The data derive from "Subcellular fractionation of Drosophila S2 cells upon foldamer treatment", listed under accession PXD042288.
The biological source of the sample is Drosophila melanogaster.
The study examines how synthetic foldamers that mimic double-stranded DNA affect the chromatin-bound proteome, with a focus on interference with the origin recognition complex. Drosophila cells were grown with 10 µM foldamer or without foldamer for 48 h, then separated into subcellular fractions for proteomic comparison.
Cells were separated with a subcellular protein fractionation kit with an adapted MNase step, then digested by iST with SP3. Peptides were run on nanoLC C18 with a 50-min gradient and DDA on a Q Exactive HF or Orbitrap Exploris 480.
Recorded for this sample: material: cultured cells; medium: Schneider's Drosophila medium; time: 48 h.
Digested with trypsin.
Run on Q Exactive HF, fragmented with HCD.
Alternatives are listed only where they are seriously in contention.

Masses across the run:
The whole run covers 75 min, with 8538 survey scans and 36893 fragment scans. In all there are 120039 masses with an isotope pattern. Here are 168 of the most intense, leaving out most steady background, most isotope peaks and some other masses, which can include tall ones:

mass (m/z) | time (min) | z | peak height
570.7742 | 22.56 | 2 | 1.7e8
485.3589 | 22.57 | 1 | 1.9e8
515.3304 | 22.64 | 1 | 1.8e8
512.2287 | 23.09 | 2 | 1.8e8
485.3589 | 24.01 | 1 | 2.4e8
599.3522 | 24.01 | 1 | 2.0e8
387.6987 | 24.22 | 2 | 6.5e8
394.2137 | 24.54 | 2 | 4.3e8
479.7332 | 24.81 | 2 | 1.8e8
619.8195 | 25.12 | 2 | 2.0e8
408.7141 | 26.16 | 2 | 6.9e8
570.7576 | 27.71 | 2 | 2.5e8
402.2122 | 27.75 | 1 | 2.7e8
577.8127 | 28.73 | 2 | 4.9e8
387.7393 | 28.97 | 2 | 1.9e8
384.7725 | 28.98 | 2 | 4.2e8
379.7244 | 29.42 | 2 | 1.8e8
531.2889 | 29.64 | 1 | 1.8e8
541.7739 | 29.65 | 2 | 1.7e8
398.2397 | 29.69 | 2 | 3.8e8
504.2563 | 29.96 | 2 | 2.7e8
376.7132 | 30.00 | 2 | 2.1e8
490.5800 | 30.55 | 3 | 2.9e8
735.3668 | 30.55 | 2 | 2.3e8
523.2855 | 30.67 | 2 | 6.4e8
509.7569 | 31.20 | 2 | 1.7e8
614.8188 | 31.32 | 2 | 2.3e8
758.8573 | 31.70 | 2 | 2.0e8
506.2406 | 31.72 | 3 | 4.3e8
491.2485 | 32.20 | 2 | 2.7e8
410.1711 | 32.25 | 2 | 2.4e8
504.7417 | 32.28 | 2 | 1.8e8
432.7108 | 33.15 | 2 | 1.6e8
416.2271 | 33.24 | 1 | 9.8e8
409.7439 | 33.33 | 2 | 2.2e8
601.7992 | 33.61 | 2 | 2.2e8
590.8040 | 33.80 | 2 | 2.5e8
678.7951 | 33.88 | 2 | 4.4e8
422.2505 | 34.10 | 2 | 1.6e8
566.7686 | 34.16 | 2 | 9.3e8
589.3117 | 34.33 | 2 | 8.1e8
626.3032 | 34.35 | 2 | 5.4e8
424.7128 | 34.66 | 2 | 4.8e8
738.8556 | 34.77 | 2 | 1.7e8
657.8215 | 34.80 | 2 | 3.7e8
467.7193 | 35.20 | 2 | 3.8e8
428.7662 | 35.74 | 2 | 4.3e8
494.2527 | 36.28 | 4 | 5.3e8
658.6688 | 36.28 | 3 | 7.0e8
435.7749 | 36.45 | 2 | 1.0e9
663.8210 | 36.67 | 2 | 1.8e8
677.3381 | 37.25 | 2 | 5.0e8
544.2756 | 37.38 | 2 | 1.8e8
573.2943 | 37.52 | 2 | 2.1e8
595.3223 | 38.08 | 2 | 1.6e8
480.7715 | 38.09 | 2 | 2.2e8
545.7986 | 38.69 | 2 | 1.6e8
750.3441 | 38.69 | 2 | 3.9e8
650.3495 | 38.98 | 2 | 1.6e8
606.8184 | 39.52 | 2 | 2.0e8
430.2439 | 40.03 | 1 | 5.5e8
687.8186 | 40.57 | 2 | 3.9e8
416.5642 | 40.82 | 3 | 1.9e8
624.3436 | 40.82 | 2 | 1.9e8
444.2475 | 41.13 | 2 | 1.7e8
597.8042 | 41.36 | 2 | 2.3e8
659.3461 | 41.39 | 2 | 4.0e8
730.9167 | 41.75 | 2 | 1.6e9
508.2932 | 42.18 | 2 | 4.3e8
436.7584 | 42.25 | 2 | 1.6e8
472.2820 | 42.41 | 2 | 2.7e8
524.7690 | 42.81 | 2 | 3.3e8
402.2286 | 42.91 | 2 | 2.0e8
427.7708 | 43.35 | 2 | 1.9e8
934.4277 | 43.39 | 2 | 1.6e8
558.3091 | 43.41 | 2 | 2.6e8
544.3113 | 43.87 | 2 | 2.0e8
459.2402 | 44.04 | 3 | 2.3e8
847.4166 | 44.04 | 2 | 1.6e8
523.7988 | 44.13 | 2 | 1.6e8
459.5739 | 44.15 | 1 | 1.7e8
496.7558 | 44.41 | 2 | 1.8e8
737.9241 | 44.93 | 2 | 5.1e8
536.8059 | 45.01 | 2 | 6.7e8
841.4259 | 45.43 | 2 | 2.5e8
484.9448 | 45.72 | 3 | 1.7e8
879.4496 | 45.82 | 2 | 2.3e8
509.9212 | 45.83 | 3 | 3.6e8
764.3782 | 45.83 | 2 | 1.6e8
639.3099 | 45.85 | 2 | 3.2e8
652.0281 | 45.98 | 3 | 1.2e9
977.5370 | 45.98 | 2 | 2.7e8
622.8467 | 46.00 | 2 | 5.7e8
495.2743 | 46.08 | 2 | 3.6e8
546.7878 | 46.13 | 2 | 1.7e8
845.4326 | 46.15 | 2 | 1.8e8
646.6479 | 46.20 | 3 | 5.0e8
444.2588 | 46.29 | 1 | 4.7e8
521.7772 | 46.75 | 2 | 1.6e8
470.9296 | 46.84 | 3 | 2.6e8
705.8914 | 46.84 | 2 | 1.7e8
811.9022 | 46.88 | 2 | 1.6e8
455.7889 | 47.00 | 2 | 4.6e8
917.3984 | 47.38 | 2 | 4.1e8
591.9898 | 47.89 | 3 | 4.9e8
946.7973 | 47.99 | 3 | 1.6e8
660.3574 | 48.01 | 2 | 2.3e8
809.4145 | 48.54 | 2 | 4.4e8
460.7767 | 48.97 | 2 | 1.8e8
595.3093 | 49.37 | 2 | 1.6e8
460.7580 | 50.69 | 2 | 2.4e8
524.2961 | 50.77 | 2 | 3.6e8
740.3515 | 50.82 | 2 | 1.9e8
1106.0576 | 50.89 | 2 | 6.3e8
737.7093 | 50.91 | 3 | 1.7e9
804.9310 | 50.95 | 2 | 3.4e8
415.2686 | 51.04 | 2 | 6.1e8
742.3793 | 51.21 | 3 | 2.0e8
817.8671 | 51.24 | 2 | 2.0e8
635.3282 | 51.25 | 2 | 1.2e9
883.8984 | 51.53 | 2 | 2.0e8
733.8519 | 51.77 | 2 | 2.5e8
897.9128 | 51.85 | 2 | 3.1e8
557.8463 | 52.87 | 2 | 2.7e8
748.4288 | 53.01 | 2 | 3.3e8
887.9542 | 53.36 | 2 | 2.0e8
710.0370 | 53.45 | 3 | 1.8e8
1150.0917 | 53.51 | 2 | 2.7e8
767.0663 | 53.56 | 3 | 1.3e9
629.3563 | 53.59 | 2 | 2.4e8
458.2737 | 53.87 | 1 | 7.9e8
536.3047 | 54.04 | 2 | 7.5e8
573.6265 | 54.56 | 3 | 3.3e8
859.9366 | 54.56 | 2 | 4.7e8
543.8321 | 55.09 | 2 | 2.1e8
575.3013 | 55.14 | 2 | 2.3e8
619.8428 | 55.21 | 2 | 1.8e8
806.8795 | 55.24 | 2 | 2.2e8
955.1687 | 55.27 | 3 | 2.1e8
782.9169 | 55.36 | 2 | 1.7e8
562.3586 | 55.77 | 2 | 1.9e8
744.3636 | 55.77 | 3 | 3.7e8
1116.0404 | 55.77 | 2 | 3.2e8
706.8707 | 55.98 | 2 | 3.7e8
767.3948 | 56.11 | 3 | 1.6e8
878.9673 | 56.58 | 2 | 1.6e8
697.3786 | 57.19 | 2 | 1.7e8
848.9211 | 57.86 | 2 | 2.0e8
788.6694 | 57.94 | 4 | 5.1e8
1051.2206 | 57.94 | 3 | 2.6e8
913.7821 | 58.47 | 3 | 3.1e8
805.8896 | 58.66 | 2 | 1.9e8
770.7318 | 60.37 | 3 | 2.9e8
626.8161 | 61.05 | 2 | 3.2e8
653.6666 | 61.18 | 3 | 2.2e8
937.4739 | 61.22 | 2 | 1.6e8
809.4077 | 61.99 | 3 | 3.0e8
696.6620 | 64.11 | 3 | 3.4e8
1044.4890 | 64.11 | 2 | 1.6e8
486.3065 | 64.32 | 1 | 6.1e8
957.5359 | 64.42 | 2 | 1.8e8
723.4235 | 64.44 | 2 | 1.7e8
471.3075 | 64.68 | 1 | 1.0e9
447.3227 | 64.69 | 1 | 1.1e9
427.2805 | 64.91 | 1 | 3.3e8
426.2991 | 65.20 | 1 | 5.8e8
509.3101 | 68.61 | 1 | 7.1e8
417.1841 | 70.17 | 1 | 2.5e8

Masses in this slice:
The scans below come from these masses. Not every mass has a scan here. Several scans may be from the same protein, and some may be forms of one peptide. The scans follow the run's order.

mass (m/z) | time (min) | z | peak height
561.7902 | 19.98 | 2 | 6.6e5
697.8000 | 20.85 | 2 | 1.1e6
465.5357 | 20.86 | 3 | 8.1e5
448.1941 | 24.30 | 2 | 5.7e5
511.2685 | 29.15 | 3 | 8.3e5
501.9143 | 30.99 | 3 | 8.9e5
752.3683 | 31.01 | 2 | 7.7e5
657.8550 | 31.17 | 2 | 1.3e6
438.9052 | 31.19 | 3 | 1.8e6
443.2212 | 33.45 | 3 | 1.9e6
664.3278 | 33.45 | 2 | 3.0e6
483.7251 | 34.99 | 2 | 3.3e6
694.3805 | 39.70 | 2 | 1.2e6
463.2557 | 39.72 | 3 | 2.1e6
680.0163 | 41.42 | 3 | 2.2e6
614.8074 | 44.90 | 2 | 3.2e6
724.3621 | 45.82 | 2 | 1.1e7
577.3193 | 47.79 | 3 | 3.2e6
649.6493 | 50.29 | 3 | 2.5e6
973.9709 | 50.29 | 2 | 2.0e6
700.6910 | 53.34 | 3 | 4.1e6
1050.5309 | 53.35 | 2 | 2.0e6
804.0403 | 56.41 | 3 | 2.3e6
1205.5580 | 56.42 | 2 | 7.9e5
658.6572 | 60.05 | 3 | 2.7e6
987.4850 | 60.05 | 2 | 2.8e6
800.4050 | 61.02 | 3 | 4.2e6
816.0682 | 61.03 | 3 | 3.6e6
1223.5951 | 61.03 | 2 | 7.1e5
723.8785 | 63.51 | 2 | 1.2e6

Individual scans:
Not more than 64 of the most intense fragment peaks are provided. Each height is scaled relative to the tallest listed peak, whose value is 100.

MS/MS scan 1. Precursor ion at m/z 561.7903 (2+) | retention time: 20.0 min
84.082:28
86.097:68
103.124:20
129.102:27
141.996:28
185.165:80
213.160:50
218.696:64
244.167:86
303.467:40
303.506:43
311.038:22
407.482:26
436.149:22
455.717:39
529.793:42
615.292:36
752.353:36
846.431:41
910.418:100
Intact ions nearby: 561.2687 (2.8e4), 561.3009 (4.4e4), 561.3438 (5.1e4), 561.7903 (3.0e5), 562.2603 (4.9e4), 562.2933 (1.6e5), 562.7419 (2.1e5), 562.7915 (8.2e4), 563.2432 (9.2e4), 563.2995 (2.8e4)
Proposed sequence: LVSAHSM[Oxidation]HPK
Confidence: 0.90
Peak labels: 84.082 -> imm. K-NH3 | 86.097 -> imm. L/I | 129.102 -> y1-H2O | 185.165 -> a2 | 213.160 -> b2 | 244.167 -> y2 | 455.717 -> y8^2 | 529.793 -> precursor-CH4SO^2 | 615.292 -> y5 | 752.353 -> y6 | 910.418 -> y8

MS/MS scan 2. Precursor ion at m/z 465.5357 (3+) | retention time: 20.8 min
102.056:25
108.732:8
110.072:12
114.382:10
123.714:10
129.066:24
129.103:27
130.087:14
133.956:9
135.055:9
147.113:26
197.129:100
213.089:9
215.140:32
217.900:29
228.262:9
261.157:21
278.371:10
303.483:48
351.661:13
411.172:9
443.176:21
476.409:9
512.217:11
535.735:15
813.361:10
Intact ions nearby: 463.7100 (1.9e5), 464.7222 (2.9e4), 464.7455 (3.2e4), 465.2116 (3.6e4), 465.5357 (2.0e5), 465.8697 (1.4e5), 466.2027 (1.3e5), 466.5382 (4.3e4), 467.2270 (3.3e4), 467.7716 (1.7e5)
Proposed sequence: EIETTM[Oxidation]EM[Oxidation]HNK
Confidence: 0.90
Peak labels: 102.056 -> a1 | 110.072 -> imm. H | 129.103 -> y1-H2O | 130.087 -> y1-NH3 | 147.113 -> y1 | 215.140 -> a2 | 261.157 -> y2 | 411.172 -> y6^2 | 512.217 -> y8^2

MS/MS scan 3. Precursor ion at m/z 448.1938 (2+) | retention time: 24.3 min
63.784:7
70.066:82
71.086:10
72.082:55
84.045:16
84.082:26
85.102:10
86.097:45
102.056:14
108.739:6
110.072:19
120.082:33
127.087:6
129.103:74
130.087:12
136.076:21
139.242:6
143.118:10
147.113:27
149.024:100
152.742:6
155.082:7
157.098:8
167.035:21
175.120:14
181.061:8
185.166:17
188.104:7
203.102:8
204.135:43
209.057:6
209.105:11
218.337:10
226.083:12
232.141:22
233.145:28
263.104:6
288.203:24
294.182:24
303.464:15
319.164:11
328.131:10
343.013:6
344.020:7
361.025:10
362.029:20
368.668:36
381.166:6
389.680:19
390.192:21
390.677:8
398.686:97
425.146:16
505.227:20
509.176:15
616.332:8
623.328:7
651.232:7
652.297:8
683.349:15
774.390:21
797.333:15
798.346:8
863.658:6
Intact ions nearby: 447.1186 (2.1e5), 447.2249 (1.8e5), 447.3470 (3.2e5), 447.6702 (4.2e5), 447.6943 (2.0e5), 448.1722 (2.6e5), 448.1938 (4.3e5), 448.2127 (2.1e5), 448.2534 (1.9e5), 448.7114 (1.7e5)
Proposed sequence: ENFDADGK
Confidence: 0.99
Peak labels: 84.045 -> imm. E-H2O | 84.082 -> imm. K-NH3 | 102.056 -> a1 | 120.082 -> imm. F | 129.103 -> y1-H2O | 130.087 -> y1-NH3 | 147.113 -> y1 | 204.135 -> y2 | 226.083 -> b2-H2O | 319.164 -> y3 | 505.227 -> y5 | 652.297 -> y6

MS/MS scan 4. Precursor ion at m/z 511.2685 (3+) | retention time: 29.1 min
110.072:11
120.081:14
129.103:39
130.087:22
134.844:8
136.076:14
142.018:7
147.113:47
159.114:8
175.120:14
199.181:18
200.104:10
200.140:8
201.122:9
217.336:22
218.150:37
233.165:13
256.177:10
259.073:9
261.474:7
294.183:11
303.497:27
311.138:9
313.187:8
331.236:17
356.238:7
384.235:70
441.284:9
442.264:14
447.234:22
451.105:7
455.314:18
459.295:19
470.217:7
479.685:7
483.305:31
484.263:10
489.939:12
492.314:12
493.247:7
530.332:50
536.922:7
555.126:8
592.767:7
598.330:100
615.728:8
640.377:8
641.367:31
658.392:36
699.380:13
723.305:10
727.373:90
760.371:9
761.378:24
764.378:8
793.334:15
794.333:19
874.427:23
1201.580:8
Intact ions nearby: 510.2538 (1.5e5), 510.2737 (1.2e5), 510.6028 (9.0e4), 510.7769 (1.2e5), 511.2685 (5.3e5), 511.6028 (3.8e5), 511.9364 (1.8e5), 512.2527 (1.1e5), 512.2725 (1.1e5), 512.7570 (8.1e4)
Proposed sequence: RVQVDEM[Oxidation]QAQLAK
Confidence: 0.99
Peak labels: 129.103 -> y1-H2O | 130.087 -> y1-NH3 | 147.113 -> y1 | 200.104 -> int QA | 200.140 -> y2-H2O | 201.122 -> y2-NH3 | 218.150 -> y2 | 256.177 -> b2 | 313.187 -> int AQL | 331.236 -> y3 | 356.238 -> a3 | 384.235 -> b3 | 441.284 -> y4-H2O | 442.264 -> y4-NH3 | 459.295 -> y4 | 483.305 -> b4 | 489.939 -> precursor-CH4SO^3 | 530.332 -> y5 | 592.767 -> b10-NH3^2 | 598.330 -> b5 | 641.367 -> y6-NH3 | 658.392 -> y6 | 699.380 -> a6 | 727.373 -> b6 | 1201.580 -> b10

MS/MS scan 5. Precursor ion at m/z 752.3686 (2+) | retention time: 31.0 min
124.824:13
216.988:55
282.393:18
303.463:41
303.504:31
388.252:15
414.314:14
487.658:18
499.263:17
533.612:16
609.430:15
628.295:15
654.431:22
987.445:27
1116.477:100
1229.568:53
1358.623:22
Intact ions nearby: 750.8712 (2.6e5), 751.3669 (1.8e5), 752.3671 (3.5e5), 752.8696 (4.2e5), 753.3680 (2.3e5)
Proposed sequence: RNLDETEEELQK
Confidence: 0.90
Peak labels: 388.252 -> y3 | 499.263 -> b4 | 628.295 -> b5 | 987.445 -> b8 | 1116.477 -> b9 | 1229.568 -> b10

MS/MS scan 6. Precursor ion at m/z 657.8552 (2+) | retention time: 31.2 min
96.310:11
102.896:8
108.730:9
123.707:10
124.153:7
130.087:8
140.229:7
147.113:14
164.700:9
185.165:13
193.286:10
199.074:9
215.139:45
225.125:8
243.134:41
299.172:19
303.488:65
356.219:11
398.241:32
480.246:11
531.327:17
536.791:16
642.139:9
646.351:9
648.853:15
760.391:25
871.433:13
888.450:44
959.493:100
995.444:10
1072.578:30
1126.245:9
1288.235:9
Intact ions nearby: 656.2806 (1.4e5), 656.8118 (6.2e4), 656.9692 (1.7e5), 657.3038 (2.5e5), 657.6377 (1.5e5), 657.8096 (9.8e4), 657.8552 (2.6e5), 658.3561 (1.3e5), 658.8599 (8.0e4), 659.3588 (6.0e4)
Proposed sequence: ELIAQNDRLDK
Confidence: 0.99
Peak labels: 130.087 -> y1-NH3 | 147.113 -> y1 | 215.139 -> a2 | 225.125 -> b2-H2O | 243.134 -> b2 | 356.219 -> b3 | 480.246 -> y8^2 | 531.327 -> y4 | 536.791 -> y9^2 | 646.351 -> y5 | 648.853 -> precursor-H2O^2 | 760.391 -> y6 | 871.433 -> y7-NH3 | 888.450 -> y7 | 959.493 -> y8 | 1072.578 -> y9

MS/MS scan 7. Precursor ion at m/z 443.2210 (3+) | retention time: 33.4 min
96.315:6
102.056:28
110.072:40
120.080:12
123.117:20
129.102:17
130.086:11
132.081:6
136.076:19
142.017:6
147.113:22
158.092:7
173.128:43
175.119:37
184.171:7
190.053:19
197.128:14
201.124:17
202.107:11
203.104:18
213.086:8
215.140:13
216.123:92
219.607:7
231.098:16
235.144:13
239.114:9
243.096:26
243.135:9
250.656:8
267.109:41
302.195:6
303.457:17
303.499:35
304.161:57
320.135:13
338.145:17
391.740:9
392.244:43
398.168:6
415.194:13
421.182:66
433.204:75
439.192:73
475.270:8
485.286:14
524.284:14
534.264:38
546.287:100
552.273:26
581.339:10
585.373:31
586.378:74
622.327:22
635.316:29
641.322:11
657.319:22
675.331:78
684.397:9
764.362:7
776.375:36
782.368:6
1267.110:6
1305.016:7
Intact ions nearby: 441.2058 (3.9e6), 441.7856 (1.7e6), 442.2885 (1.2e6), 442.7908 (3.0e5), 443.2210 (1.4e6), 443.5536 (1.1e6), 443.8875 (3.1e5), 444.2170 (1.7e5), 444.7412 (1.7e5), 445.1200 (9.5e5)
Proposed sequence: HEATITELEER
Confidence: 0.99
Peak labels: 102.056 -> imm. E | 110.072 -> imm. H | 158.092 -> y1-NH3 | 175.119 -> y1 | 197.128 -> int TI-H2O | 203.104 -> int TE-CO | 213.086 -> int TE-H2O | 215.140 -> int TI | 231.098 -> int TE | 239.114 -> a2 | 243.135 -> int EL | 267.109 -> b2 | 304.161 -> y2 | 320.135 -> b3-H2O | 338.145 -> b3 | 415.194 -> y3-H2O | 421.182 -> b4-H2O | 433.204 -> y3 | 439.192 -> b4 | 524.284 -> a5 | 534.264 -> b5-H2O | 546.287 -> y4 | 552.273 -> b5 | 635.316 -> b6-H2O | 657.319 -> y5-H2O | 675.331 -> y5 | 764.362 -> b7-H2O | 776.375 -> y6 | 782.368 -> b7

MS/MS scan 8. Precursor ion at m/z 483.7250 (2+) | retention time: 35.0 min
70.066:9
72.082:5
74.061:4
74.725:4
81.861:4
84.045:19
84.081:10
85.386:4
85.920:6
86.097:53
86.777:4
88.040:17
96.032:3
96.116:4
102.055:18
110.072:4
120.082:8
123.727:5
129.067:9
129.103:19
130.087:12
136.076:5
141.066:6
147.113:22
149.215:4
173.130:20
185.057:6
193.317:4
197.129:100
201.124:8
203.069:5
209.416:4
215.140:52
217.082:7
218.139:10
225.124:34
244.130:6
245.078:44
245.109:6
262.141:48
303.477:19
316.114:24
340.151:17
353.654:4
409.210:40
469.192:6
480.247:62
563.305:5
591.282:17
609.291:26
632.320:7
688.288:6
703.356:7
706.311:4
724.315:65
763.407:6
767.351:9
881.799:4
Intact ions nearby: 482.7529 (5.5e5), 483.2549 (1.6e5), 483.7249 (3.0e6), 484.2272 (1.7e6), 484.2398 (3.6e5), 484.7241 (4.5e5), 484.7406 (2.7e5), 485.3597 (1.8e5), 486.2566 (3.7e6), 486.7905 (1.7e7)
Proposed sequence: ELDEAFDK
Confidence: 0.99
Peak labels: 84.045 -> imm. E-H2O | 84.081 -> imm. K-NH3 | 86.097 -> imm. L/I | 88.040 -> imm. D | 102.055 -> a1 | 120.082 -> imm. F | 129.103 -> y1-H2O | 130.087 -> y1-NH3 | 147.113 -> y1 | 215.140 -> a2 | 217.082 -> int DE-CO | 225.124 -> b2-H2O | 244.130 -> y2-H2O | 245.078 -> int DE | 262.141 -> y2 | 316.114 -> int DEA | 340.151 -> b3-H2O | 353.654 -> y6-H2O^2 | 409.210 -> y3 | 469.192 -> b4-H2O | 480.247 -> y4 | 591.282 -> y5-H2O | 609.291 -> y5 | 706.311 -> y6-H2O | 724.315 -> y6

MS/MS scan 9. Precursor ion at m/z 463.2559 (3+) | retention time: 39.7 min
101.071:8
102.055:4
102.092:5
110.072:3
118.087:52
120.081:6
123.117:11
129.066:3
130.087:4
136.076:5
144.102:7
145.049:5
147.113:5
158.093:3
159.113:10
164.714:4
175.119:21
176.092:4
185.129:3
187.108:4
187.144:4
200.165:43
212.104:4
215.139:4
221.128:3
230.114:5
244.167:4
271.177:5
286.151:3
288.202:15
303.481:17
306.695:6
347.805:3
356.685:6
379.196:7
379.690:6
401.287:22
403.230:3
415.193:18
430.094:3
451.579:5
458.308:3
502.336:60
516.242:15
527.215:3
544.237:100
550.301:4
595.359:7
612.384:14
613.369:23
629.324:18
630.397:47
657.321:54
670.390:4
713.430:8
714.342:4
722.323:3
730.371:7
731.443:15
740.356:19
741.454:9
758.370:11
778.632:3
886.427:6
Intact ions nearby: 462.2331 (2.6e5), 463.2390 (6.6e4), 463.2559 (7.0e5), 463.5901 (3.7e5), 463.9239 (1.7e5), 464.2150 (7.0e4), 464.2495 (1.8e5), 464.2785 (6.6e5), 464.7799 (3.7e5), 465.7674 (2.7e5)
Proposed sequence: REEELTQTLLR
Confidence: 0.99
Peak labels: 101.071 -> imm. Q | 102.055 -> imm. E | 158.093 -> y1-NH3 | 175.119 -> y1 | 187.144 -> int LT-CO | 212.104 -> int TQ-H2O | 215.139 -> int LT | 230.114 -> int TQ | 271.177 -> y2-NH3 | 286.151 -> b2 | 288.202 -> y2 | 306.695 -> y5-H2O^2 | 379.690 -> b6^2 | 401.287 -> y3 | 415.193 -> b3 | 502.336 -> y4 | 516.242 -> a4 | 527.215 -> b4-NH3 | 544.237 -> b4 | 612.384 -> y5-H2O | 613.369 -> y5-NH3 | 629.324 -> a5 | 630.397 -> y5 | 657.321 -> b5 | 713.430 -> y6-H2O | 730.371 -> a6 | 731.443 -> y6 | 740.356 -> b6-H2O | 758.370 -> b6 | 886.427 -> b7

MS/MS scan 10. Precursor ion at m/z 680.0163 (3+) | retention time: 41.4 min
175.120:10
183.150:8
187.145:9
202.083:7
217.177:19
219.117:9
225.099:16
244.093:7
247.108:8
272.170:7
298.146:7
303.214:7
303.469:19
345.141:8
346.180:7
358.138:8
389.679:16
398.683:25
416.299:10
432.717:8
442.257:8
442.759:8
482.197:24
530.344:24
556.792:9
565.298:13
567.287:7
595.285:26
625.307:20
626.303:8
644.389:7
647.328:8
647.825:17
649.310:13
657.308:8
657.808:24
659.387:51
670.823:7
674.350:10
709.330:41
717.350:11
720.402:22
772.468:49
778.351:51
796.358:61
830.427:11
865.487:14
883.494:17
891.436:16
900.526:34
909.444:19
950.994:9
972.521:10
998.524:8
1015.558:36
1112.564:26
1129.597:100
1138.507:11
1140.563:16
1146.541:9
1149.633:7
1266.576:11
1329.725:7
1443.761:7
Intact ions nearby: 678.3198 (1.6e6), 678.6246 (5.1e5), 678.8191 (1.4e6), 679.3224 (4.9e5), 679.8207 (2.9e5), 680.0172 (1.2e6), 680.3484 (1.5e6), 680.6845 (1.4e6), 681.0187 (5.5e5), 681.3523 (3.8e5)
Proposed sequence: HSQELNSINDQLENLRK
Confidence: 0.99
Peak labels: 202.083 -> int NS | 225.099 -> b2 | 244.093 -> int DQ | 298.146 -> b5^2 | 303.214 -> y2 | 345.141 -> int SQE | 358.138 -> int NDQ | 389.679 -> b7-H2O^2 | 398.683 -> b7^2 | 416.299 -> y3 | 442.257 -> y7-NH3^2 | 442.759 -> y7-NH3^2 isotope | 482.197 -> b4 | 530.344 -> y4 | 556.792 -> y9-NH3^2 | 565.298 -> y9^2 | 567.287 -> a5 | 595.285 -> b5 | 659.387 -> y5 | 674.350 -> precursor-NH3^3 | 709.330 -> b6 | 772.468 -> y6 | 778.351 -> b7-H2O | 796.358 -> b7 | 883.494 -> y7-NH3 | 891.436 -> b8-H2O | 900.526 -> y7 | 909.444 -> b8 | 950.994 -> y16^2 | 998.524 -> y8-NH3 | 1015.558 -> y8 | 1112.564 -> y9-NH3 | 1129.597 -> y9 | 1138.507 -> b10 | 1266.576 -> b11 | 1329.725 -> y11 | 1443.761 -> y12

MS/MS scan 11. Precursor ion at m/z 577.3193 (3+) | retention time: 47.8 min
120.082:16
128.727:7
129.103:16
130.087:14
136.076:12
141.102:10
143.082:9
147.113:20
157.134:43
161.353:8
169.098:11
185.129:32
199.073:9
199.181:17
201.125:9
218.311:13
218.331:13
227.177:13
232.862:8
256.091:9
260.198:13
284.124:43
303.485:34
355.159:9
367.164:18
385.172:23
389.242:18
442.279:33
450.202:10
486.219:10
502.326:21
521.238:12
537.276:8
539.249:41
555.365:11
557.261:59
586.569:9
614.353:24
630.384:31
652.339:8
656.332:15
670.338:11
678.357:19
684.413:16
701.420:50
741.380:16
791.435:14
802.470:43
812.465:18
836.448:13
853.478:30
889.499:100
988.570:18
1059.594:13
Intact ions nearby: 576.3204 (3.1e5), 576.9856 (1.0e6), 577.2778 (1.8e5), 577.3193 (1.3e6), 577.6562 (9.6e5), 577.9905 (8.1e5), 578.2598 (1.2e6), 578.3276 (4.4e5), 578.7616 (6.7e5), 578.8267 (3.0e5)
Proposed sequence: no reliable match

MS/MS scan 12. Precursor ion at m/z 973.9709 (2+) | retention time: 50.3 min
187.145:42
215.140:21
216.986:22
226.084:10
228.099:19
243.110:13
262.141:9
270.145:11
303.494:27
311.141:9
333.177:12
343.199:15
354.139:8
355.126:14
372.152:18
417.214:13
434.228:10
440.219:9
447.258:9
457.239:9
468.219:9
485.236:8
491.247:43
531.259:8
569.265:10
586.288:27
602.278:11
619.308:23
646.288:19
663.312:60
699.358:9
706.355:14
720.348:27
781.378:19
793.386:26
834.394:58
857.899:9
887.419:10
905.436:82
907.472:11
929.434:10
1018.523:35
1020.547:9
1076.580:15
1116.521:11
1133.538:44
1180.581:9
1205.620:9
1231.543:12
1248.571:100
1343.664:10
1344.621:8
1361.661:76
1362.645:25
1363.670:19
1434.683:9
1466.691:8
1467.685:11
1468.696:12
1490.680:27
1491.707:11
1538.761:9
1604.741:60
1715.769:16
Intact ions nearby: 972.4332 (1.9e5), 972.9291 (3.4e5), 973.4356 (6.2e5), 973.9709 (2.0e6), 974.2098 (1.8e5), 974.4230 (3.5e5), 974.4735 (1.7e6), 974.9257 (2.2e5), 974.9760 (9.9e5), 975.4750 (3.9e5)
Proposed sequence: TLQNELDDLANTQGTADK
Confidence: 0.99
Peak labels: 187.145 -> a2 | 215.140 -> b2 | 243.110 -> int QN | 262.141 -> y2 | 333.177 -> y3 | 343.199 -> b3 | 354.139 -> int QNE-H2O | 372.152 -> int QNE | 434.228 -> y4 | 440.219 -> b4-NH3 | 457.239 -> b4 | 485.236 -> int LQNE | 491.247 -> y5 | 569.265 -> b5-NH3 | 586.288 -> b5 | 602.278 -> y6-NH3 | 619.308 -> y6 | 699.358 -> b6 | 720.348 -> y7 | 834.394 -> y8 | 857.899 -> y16-H2O^2 | 887.419 -> y9-H2O | 905.436 -> y9 | 929.434 -> b8 | 1018.523 -> y10 | 1116.521 -> y11-NH3 | 1133.538 -> y11 | 1231.543 -> y12-NH3 | 1248.571 -> y12 | 1343.664 -> y13-H2O | 1344.621 -> y13-NH3 | 1361.661 -> y13 | 1490.680 -> y14 | 1604.741 -> y15 | 1715.769 -> y16-NH3

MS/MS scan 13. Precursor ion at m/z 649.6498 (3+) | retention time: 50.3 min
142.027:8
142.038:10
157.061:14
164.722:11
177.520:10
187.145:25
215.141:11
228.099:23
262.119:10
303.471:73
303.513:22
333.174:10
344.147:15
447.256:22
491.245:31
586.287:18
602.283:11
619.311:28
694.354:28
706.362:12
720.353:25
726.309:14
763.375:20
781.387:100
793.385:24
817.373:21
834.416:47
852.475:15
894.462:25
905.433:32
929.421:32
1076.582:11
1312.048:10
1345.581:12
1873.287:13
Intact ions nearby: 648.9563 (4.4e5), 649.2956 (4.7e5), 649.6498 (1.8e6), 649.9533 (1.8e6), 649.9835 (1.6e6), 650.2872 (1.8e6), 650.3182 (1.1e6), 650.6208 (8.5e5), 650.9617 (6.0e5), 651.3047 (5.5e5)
Same neutral mass as scan 12, at another charge and at about the same time. Recurring here: scan 12's b2, b5, b8, y3, y5, y6, y7 and y9.
Proposed sequence: TLQNELDDLANTQGTADK
Confidence: 0.90
Peak labels: 187.145 -> a2 | 215.141 -> b2 | 333.174 -> y3 | 344.147 -> int LDD | 491.245 -> y5 | 586.287 -> b5 | 602.283 -> y6-NH3 | 619.311 -> y6 | 720.353 -> y7 | 817.373 -> y8-NH3 | 905.433 -> y9 | 929.421 -> b8

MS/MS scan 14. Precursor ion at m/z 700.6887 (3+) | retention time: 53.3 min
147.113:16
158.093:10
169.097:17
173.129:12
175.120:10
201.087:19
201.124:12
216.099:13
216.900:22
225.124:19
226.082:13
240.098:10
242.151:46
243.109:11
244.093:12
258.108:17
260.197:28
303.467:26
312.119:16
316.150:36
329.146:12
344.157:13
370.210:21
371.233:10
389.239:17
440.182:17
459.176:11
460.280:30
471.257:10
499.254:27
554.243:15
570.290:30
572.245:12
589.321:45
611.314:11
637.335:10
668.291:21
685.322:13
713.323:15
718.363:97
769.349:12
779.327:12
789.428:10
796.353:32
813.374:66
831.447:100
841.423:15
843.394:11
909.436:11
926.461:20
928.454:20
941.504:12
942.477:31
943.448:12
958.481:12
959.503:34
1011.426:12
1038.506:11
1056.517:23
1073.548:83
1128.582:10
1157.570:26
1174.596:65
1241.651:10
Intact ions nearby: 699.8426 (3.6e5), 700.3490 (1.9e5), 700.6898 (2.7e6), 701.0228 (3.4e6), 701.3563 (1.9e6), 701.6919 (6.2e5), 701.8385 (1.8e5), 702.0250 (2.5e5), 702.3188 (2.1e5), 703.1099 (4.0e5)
Proposed sequence: LQQEAENITNQLEEAELK
Confidence: 0.99
Peak labels: 147.113 -> y1 | 201.087 -> int EA | 216.099 -> int TN | 225.124 -> b2-NH3 | 226.082 -> int EN-H2O | 240.098 -> int QE-H2O | 242.151 -> b2 | 243.109 -> int NQ | 244.093 -> int EN | 258.108 -> int QE | 260.197 -> y2 | 329.146 -> int QEA | 344.157 -> int TNQ | 370.210 -> b3 | 371.233 -> y3-H2O | 389.239 -> y3 | 459.176 -> int EEAE | 460.280 -> y4 | 471.257 -> y8-H2O^2 | 499.254 -> b4 | 570.290 -> b5 | 589.321 -> y5 | 718.363 -> y6 | 796.353 -> b7-NH3 | 813.374 -> b7 | 831.447 -> y7 | 909.436 -> b8-NH3 | 926.461 -> b8 | 941.504 -> y8-H2O | 942.477 -> y8-NH3 | 959.503 -> y8 | 1056.517 -> y9-NH3 | 1073.548 -> y9 | 1157.570 -> y10-NH3 | 1174.596 -> y10

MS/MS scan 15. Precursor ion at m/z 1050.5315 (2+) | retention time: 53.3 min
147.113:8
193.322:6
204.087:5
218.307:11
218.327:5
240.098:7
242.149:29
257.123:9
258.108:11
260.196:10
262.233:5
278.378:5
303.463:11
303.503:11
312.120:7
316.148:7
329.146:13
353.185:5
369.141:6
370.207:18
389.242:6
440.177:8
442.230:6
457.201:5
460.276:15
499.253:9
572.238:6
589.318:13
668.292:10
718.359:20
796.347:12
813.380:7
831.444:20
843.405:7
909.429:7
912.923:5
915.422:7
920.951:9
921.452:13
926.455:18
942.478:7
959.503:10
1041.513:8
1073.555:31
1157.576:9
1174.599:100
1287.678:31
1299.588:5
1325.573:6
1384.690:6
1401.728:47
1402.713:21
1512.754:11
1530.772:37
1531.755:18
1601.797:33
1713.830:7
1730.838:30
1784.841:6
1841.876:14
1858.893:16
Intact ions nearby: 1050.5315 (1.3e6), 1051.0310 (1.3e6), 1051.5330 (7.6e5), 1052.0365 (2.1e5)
The same neutral mass as scan 14, in a different charge state and at about the same time. Shared peaks include scan 14's y3, y4, y5, y6, y7, y8, y9 and y10.
Proposed sequence: LQQEAENITNQLEEAELK
Confidence: 0.99
Peak labels: 147.113 -> y1 | 240.098 -> int QE-H2O | 242.149 -> b2 | 257.123 -> int QQ | 258.108 -> int QE | 260.196 -> y2 | 329.146 -> int QEA | 353.185 -> b3-NH3 | 370.207 -> b3 | 389.242 -> y3 | 457.201 -> int QQEA | 460.276 -> y4 | 499.253 -> b4 | 589.318 -> y5 | 718.359 -> y6 | 796.347 -> b7-NH3 | 813.380 -> b7 | 831.444 -> y7 | 909.429 -> b8-NH3 | 920.951 -> y16-H2O^2 | 921.452 -> y16-NH3^2 | 926.455 -> b8 | 942.478 -> y8-NH3 | 959.503 -> y8 | 1041.513 -> precursor-H2O^2 | 1073.555 -> y9 | 1157.576 -> y10-NH3 | 1174.599 -> y10 | 1287.678 -> y11 | 1384.690 -> y12-NH3 | 1401.728 -> y12 | 1512.754 -> y13-H2O | 1530.772 -> y13 | 1601.797 -> y14 | 1713.830 -> y15-NH3 | 1730.838 -> y15 | 1841.876 -> y16-NH3 | 1858.893 -> y16

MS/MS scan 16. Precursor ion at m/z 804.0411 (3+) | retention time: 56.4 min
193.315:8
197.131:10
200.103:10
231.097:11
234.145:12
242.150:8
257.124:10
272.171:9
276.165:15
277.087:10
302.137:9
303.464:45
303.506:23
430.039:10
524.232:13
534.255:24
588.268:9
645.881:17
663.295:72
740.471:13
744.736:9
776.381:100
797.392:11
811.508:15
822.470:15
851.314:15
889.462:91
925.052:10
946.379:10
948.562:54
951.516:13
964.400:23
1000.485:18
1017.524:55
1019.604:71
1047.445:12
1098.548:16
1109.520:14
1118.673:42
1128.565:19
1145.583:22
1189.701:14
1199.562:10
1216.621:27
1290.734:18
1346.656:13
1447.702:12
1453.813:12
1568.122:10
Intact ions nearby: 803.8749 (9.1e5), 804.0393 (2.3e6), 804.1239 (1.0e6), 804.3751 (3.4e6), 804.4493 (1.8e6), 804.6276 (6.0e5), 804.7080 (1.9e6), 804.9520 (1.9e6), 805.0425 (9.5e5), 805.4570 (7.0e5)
Proposed sequence: SASNM[Oxidation]ESQLTEAQQLLEEETR
Confidence: 0.99
Peak labels: 200.103 -> int AQ | 231.097 -> int TE | 242.150 -> int QL | 257.124 -> int QQ | 276.165 -> y2 | 277.087 -> int M[Oxidation]E | 302.137 -> int TEA | 534.255 -> y4 | 663.295 -> y5 | 776.381 -> y6 | 851.314 -> b8 | 889.462 -> y7 | 964.400 -> b9 | 1000.485 -> y8-NH3 | 1017.524 -> y8 | 1047.445 -> b10-H2O | 1128.565 -> y9-NH3 | 1145.583 -> y9 | 1216.621 -> y10
Another precursor seems to contribute: GPYTAVAHALEIIPR [z=2] - 272.171 -> y2 | 740.471 -> y6 | 797.392 -> b8 | 811.508 -> y7 | 948.562 -> y8 | 1019.604 -> y9 | 1118.673 -> y10 | 1189.701 -> y11 | 1453.813 -> y13

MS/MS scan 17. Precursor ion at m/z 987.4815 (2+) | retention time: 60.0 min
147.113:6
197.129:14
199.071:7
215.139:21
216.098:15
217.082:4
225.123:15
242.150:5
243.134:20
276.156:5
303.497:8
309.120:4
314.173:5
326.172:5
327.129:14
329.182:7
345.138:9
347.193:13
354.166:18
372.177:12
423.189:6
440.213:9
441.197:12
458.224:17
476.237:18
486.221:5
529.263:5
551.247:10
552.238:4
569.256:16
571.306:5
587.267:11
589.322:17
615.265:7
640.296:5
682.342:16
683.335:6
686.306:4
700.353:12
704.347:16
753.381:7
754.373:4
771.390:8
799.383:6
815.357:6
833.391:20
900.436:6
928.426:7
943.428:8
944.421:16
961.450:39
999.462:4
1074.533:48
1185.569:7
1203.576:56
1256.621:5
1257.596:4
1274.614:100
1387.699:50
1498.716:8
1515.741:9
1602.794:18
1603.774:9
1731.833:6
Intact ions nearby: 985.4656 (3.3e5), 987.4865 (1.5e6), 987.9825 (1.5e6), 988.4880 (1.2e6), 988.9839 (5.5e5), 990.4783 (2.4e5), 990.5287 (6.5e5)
Proposed sequence: ELESQLAEIQEDLEAEK
Confidence: 0.99
Peak labels: 147.113 -> y1 | 199.071 -> int ES-H2O | 215.139 -> a2 | 216.098 -> int SQ | 217.082 -> int ES | 225.123 -> b2-H2O | 242.150 -> int QL | 243.134 -> b2 | 276.156 -> y2 | 314.173 -> int LAE | 329.182 -> y3-H2O | 347.193 -> y3 | 354.166 -> b3-H2O | 372.177 -> b3 | 441.197 -> b4-H2O | 458.224 -> y4-H2O | 476.237 -> y4 | 486.221 -> int IQED | 569.256 -> b5-H2O | 571.306 -> y5-H2O | 587.267 -> b5 | 589.322 -> y5 | 682.342 -> b6-H2O | 700.353 -> b6 | 704.347 -> y6 | 753.381 -> b7-H2O | 771.390 -> b7 | 833.391 -> y7 | 900.436 -> b8 | 944.421 -> y8-NH3 | 961.450 -> y8 | 1074.533 -> y9 | 1185.569 -> y10-H2O | 1203.576 -> y10 | 1257.596 -> y11-NH3 | 1274.614 -> y11 | 1387.699 -> y12 | 1602.794 -> y14 | 1731.833 -> y15

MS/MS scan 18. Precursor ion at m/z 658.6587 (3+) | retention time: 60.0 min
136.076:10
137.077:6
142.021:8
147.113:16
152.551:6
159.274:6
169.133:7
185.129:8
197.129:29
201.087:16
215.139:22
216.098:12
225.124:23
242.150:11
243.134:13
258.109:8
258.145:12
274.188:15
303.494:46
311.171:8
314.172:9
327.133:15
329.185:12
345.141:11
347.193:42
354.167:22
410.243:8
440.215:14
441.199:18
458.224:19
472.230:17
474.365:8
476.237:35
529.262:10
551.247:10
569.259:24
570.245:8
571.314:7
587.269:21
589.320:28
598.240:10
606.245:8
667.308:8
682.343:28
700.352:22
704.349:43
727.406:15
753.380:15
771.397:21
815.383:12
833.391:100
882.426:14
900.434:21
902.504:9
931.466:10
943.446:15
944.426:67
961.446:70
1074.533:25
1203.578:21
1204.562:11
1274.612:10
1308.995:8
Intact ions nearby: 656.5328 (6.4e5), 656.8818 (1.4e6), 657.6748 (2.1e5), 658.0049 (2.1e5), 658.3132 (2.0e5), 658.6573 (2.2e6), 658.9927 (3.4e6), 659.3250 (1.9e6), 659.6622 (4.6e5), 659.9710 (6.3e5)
The same neutral mass as scan 17, in a different charge state and at about the same time. The peaks in common include that scan's y4, y5, y6, y7, y8, y9, y10 and y11.
Proposed sequence: ELESQLAEIQEDLEAEK
Confidence: 0.99
Peak labels: 147.113 -> y1 | 185.129 -> int LA | 201.087 -> int AE | 215.139 -> a2 | 216.098 -> int SQ | 225.124 -> b2-H2O | 242.150 -> int QL | 243.134 -> b2 | 258.109 -> int QE | 258.145 -> y2-H2O | 314.172 -> int LAE | 327.133 -> int ESQ-H2O | 329.185 -> y3-H2O | 345.141 -> int ESQ | 347.193 -> y3 | 354.167 -> b3-H2O | 441.199 -> b4-H2O | 458.224 -> y4-H2O | 476.237 -> y4 | 529.262 -> y9-NH3^2 | 569.259 -> b5-H2O | 570.245 -> b5-NH3 | 571.314 -> y5-H2O | 587.269 -> b5 | 589.320 -> y5 | 682.343 -> b6-H2O | 700.352 -> b6 | 704.349 -> y6 | 753.380 -> b7-H2O | 771.397 -> b7 | 815.383 -> y7-H2O | 833.391 -> y7 | 882.426 -> b8-H2O | 900.434 -> b8 | 943.446 -> y8-H2O | 944.426 -> y8-NH3 | 961.446 -> y8 | 1074.533 -> y9 | 1203.578 -> y10 | 1274.612 -> y11

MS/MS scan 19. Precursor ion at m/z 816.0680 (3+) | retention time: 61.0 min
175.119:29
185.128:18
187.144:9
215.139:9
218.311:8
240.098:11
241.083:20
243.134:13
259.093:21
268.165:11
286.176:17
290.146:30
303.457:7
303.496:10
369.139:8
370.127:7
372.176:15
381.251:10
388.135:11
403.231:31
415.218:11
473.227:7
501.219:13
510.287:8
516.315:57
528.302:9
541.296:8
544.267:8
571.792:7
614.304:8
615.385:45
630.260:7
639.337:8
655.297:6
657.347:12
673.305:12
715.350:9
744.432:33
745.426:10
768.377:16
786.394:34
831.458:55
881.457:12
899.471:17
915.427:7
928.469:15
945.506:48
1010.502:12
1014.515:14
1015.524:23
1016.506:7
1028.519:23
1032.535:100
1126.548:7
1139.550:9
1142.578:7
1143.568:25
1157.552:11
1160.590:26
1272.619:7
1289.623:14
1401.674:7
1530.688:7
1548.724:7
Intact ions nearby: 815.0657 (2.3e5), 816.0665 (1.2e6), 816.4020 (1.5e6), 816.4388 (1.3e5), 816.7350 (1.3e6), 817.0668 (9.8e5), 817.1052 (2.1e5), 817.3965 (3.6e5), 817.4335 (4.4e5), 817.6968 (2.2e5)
Proposed sequence: IATLEEELEEEQSNSEVLLDR
Confidence: 0.99
Peak labels: 175.119 -> y1 | 185.128 -> b2 | 187.144 -> int TL-CO | 215.139 -> int TL | 241.083 -> int EE-H2O | 243.134 -> int LE | 259.093 -> int EE | 268.165 -> b3-H2O | 286.176 -> b3 | 290.146 -> y2 | 370.127 -> int EEE-H2O | 372.176 -> int LEE | 381.251 -> b4-H2O | 388.135 -> int EEE | 403.231 -> y3 | 415.218 -> int ATLE | 473.227 -> int TLEE | 501.219 -> int LEEE | 510.287 -> b5-H2O | 516.315 -> y4 | 528.302 -> b5 | 571.792 -> y10-H2O^2 | 615.385 -> y5 | 639.337 -> b6-H2O | 657.347 -> b6 | 744.432 -> y6 | 768.377 -> b7-H2O | 786.394 -> b7 | 831.458 -> y7 | 881.457 -> b8-H2O | 899.471 -> b8 | 928.469 -> y8-NH3 | 945.506 -> y8 | 1010.502 -> b9-H2O | 1014.515 -> y9-H2O | 1028.519 -> b9 | 1032.535 -> y9 | 1139.550 -> b10-H2O | 1142.578 -> y10-H2O | 1143.568 -> y10-NH3 | 1157.552 -> b10 | 1160.590 -> y10 | 1272.619 -> y11-NH3 | 1289.623 -> y11 | 1530.688 -> y13-NH3

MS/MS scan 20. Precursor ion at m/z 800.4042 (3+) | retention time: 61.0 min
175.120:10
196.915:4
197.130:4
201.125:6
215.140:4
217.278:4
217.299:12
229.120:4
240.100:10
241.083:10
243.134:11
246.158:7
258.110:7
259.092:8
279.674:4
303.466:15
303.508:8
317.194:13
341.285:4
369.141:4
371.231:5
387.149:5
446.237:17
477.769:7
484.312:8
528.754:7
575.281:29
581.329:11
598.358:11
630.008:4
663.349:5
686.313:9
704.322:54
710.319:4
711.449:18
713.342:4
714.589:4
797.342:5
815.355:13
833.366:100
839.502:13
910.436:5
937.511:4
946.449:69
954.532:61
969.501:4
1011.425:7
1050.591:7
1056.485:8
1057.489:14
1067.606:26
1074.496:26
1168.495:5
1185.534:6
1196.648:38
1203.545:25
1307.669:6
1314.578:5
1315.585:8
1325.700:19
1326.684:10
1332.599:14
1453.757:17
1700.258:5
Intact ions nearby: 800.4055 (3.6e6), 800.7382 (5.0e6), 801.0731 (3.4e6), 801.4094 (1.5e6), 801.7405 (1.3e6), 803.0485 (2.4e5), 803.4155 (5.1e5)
Proposed sequence: KLELNIQDLEEQLEEEEAAR
Confidence: 0.99
Peak labels: 175.120 -> y1 | 201.125 -> int DL-CO | 215.140 -> int LE-CO | 229.120 -> int DL | 240.100 -> int EQ-H2O | 241.083 -> int EE-H2O | 243.134 -> int LE | 246.158 -> y2 | 258.110 -> int EQ | 259.092 -> int EE | 317.194 -> y3 | 369.141 -> int EEQ-H2O | 371.231 -> b3 | 387.149 -> int EEQ | 446.237 -> y4 | 477.769 -> b8^2 | 484.312 -> b4 | 528.754 -> y9-H2O^2 | 575.281 -> y5 | 581.329 -> b5-NH3 | 598.358 -> b5 | 663.349 -> b11^2 | 686.313 -> y6-H2O | 704.322 -> y6 | 711.449 -> b6 | 815.355 -> y7-H2O | 833.366 -> y7 | 839.502 -> b7 | 937.511 -> b8-NH3 | 946.449 -> y8 | 954.532 -> b8 | 1050.591 -> b9-NH3 | 1056.485 -> y9-H2O | 1057.489 -> y9-NH3 | 1067.606 -> b9 | 1074.496 -> y9 | 1185.534 -> y10-H2O | 1196.648 -> b10 | 1203.545 -> y10 | 1307.669 -> b11-H2O | 1314.578 -> y11-H2O | 1315.585 -> y11-NH3 | 1325.700 -> b11 | 1332.599 -> y11 | 1453.757 -> b12

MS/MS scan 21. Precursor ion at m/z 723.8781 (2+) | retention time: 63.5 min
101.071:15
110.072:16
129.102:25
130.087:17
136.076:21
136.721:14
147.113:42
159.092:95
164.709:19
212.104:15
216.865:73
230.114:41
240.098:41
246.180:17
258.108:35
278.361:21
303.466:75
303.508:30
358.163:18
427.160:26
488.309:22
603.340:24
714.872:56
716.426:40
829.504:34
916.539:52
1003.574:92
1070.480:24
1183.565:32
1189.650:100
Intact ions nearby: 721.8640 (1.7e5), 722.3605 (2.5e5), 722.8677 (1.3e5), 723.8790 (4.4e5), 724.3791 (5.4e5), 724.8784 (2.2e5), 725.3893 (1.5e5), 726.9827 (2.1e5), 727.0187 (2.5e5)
Proposed sequence: QEWSSLLDELVK
Confidence: 0.99
Peak labels: 101.071 -> a1 | 129.102 -> y1-H2O | 130.087 -> y1-NH3 | 147.113 -> y1 | 159.092 -> imm. W | 230.114 -> a2 | 240.098 -> b2-H2O | 246.180 -> y2 | 258.108 -> b2 | 358.163 -> int LDE | 427.160 -> b3-NH3 | 488.309 -> y4 | 603.340 -> y5 | 714.872 -> precursor-H2O^2 | 716.426 -> y6 | 829.504 -> y7 | 916.539 -> y8 | 1003.574 -> y9 | 1070.480 -> b9-H2O | 1183.565 -> b10-H2O | 1189.650 -> y10

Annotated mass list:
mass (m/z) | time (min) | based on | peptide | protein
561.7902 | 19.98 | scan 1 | LVSAHSM[Oxidation]HPK | zip
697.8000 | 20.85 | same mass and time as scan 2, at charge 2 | EIETTM[Oxidation]EM[Oxidation]HNK | zip
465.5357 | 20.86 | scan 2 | EIETTM[Oxidation]EM[Oxidation]HNK | zip
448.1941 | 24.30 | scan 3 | ENFDADGK | Pfk
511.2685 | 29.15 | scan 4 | RVQVDEM[Oxidation]QAQLAK | zip
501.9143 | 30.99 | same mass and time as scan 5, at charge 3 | RNLDETEEELQK | zip
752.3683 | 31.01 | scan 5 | RNLDETEEELQK | zip
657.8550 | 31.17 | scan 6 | ELIAQNDRLDK | zip
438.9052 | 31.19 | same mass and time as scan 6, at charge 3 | ELIAQNDRLDK | zip
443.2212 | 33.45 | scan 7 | HEATITELEER | zip
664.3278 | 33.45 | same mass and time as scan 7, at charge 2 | HEATITELEER | zip
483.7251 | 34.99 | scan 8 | ELDEAFDK | zip
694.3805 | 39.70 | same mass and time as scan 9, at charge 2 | REEELTQTLLR | zip
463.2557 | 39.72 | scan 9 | REEELTQTLLR | zip
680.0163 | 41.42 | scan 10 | HSQELNSINDQLENLRK | zip
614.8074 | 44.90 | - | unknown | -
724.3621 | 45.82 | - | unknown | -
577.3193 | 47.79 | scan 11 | unknown | -
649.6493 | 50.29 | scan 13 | TLQNELDDLANTQGTADK | zip
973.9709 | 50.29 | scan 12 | TLQNELDDLANTQGTADK | zip
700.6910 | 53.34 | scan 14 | LQQEAENITNQLEEAELK | zip
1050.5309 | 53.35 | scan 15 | LQQEAENITNQLEEAELK | zip
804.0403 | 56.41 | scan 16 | SASNM[Oxidation]ESQLTEAQQLLEEETR | zip
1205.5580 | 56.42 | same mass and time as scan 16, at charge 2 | SASNM[Oxidation]ESQLTEAQQLLEEETR | zip
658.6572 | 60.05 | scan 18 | ELESQLAEIQEDLEAEK | zip
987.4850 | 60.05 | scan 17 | ELESQLAEIQEDLEAEK | zip
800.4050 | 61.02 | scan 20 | KLELNIQDLEEQLEEEEAAR | zip
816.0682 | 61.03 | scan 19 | IATLEEELEEEQSNSEVLLDR | zip
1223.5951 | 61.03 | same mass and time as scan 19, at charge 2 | IATLEEELEEEQSNSEVLLDR | zip
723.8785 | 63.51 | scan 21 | QEWSSLLDELVK | Pfk

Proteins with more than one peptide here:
- Scans 1, 2, 4, 5, 6, 7, 8, 9, 10, 12, 13, 14, 15, 16, 17, 18, 19 and 20: 15 peptides of Myosin heavy chain, non-muscle (zip, Q99323). These scans cover residues 642-651, 1031-1050, 1116-1126, 1159-1182, 1199-1215, 1285-1301, 1369-1386, 1393-1413, 1494-1504, 1575-1582, 1592-1609, 1712-1722, 1822-1842 and 1968-1979 of its 2057 residues.
- Scans 3 and 21: 2 peptides of ATP-dependent 6-phosphofructokinase (Pfk, P52034). These scans cover residues 132-143 and 398-405 of its 788 residues.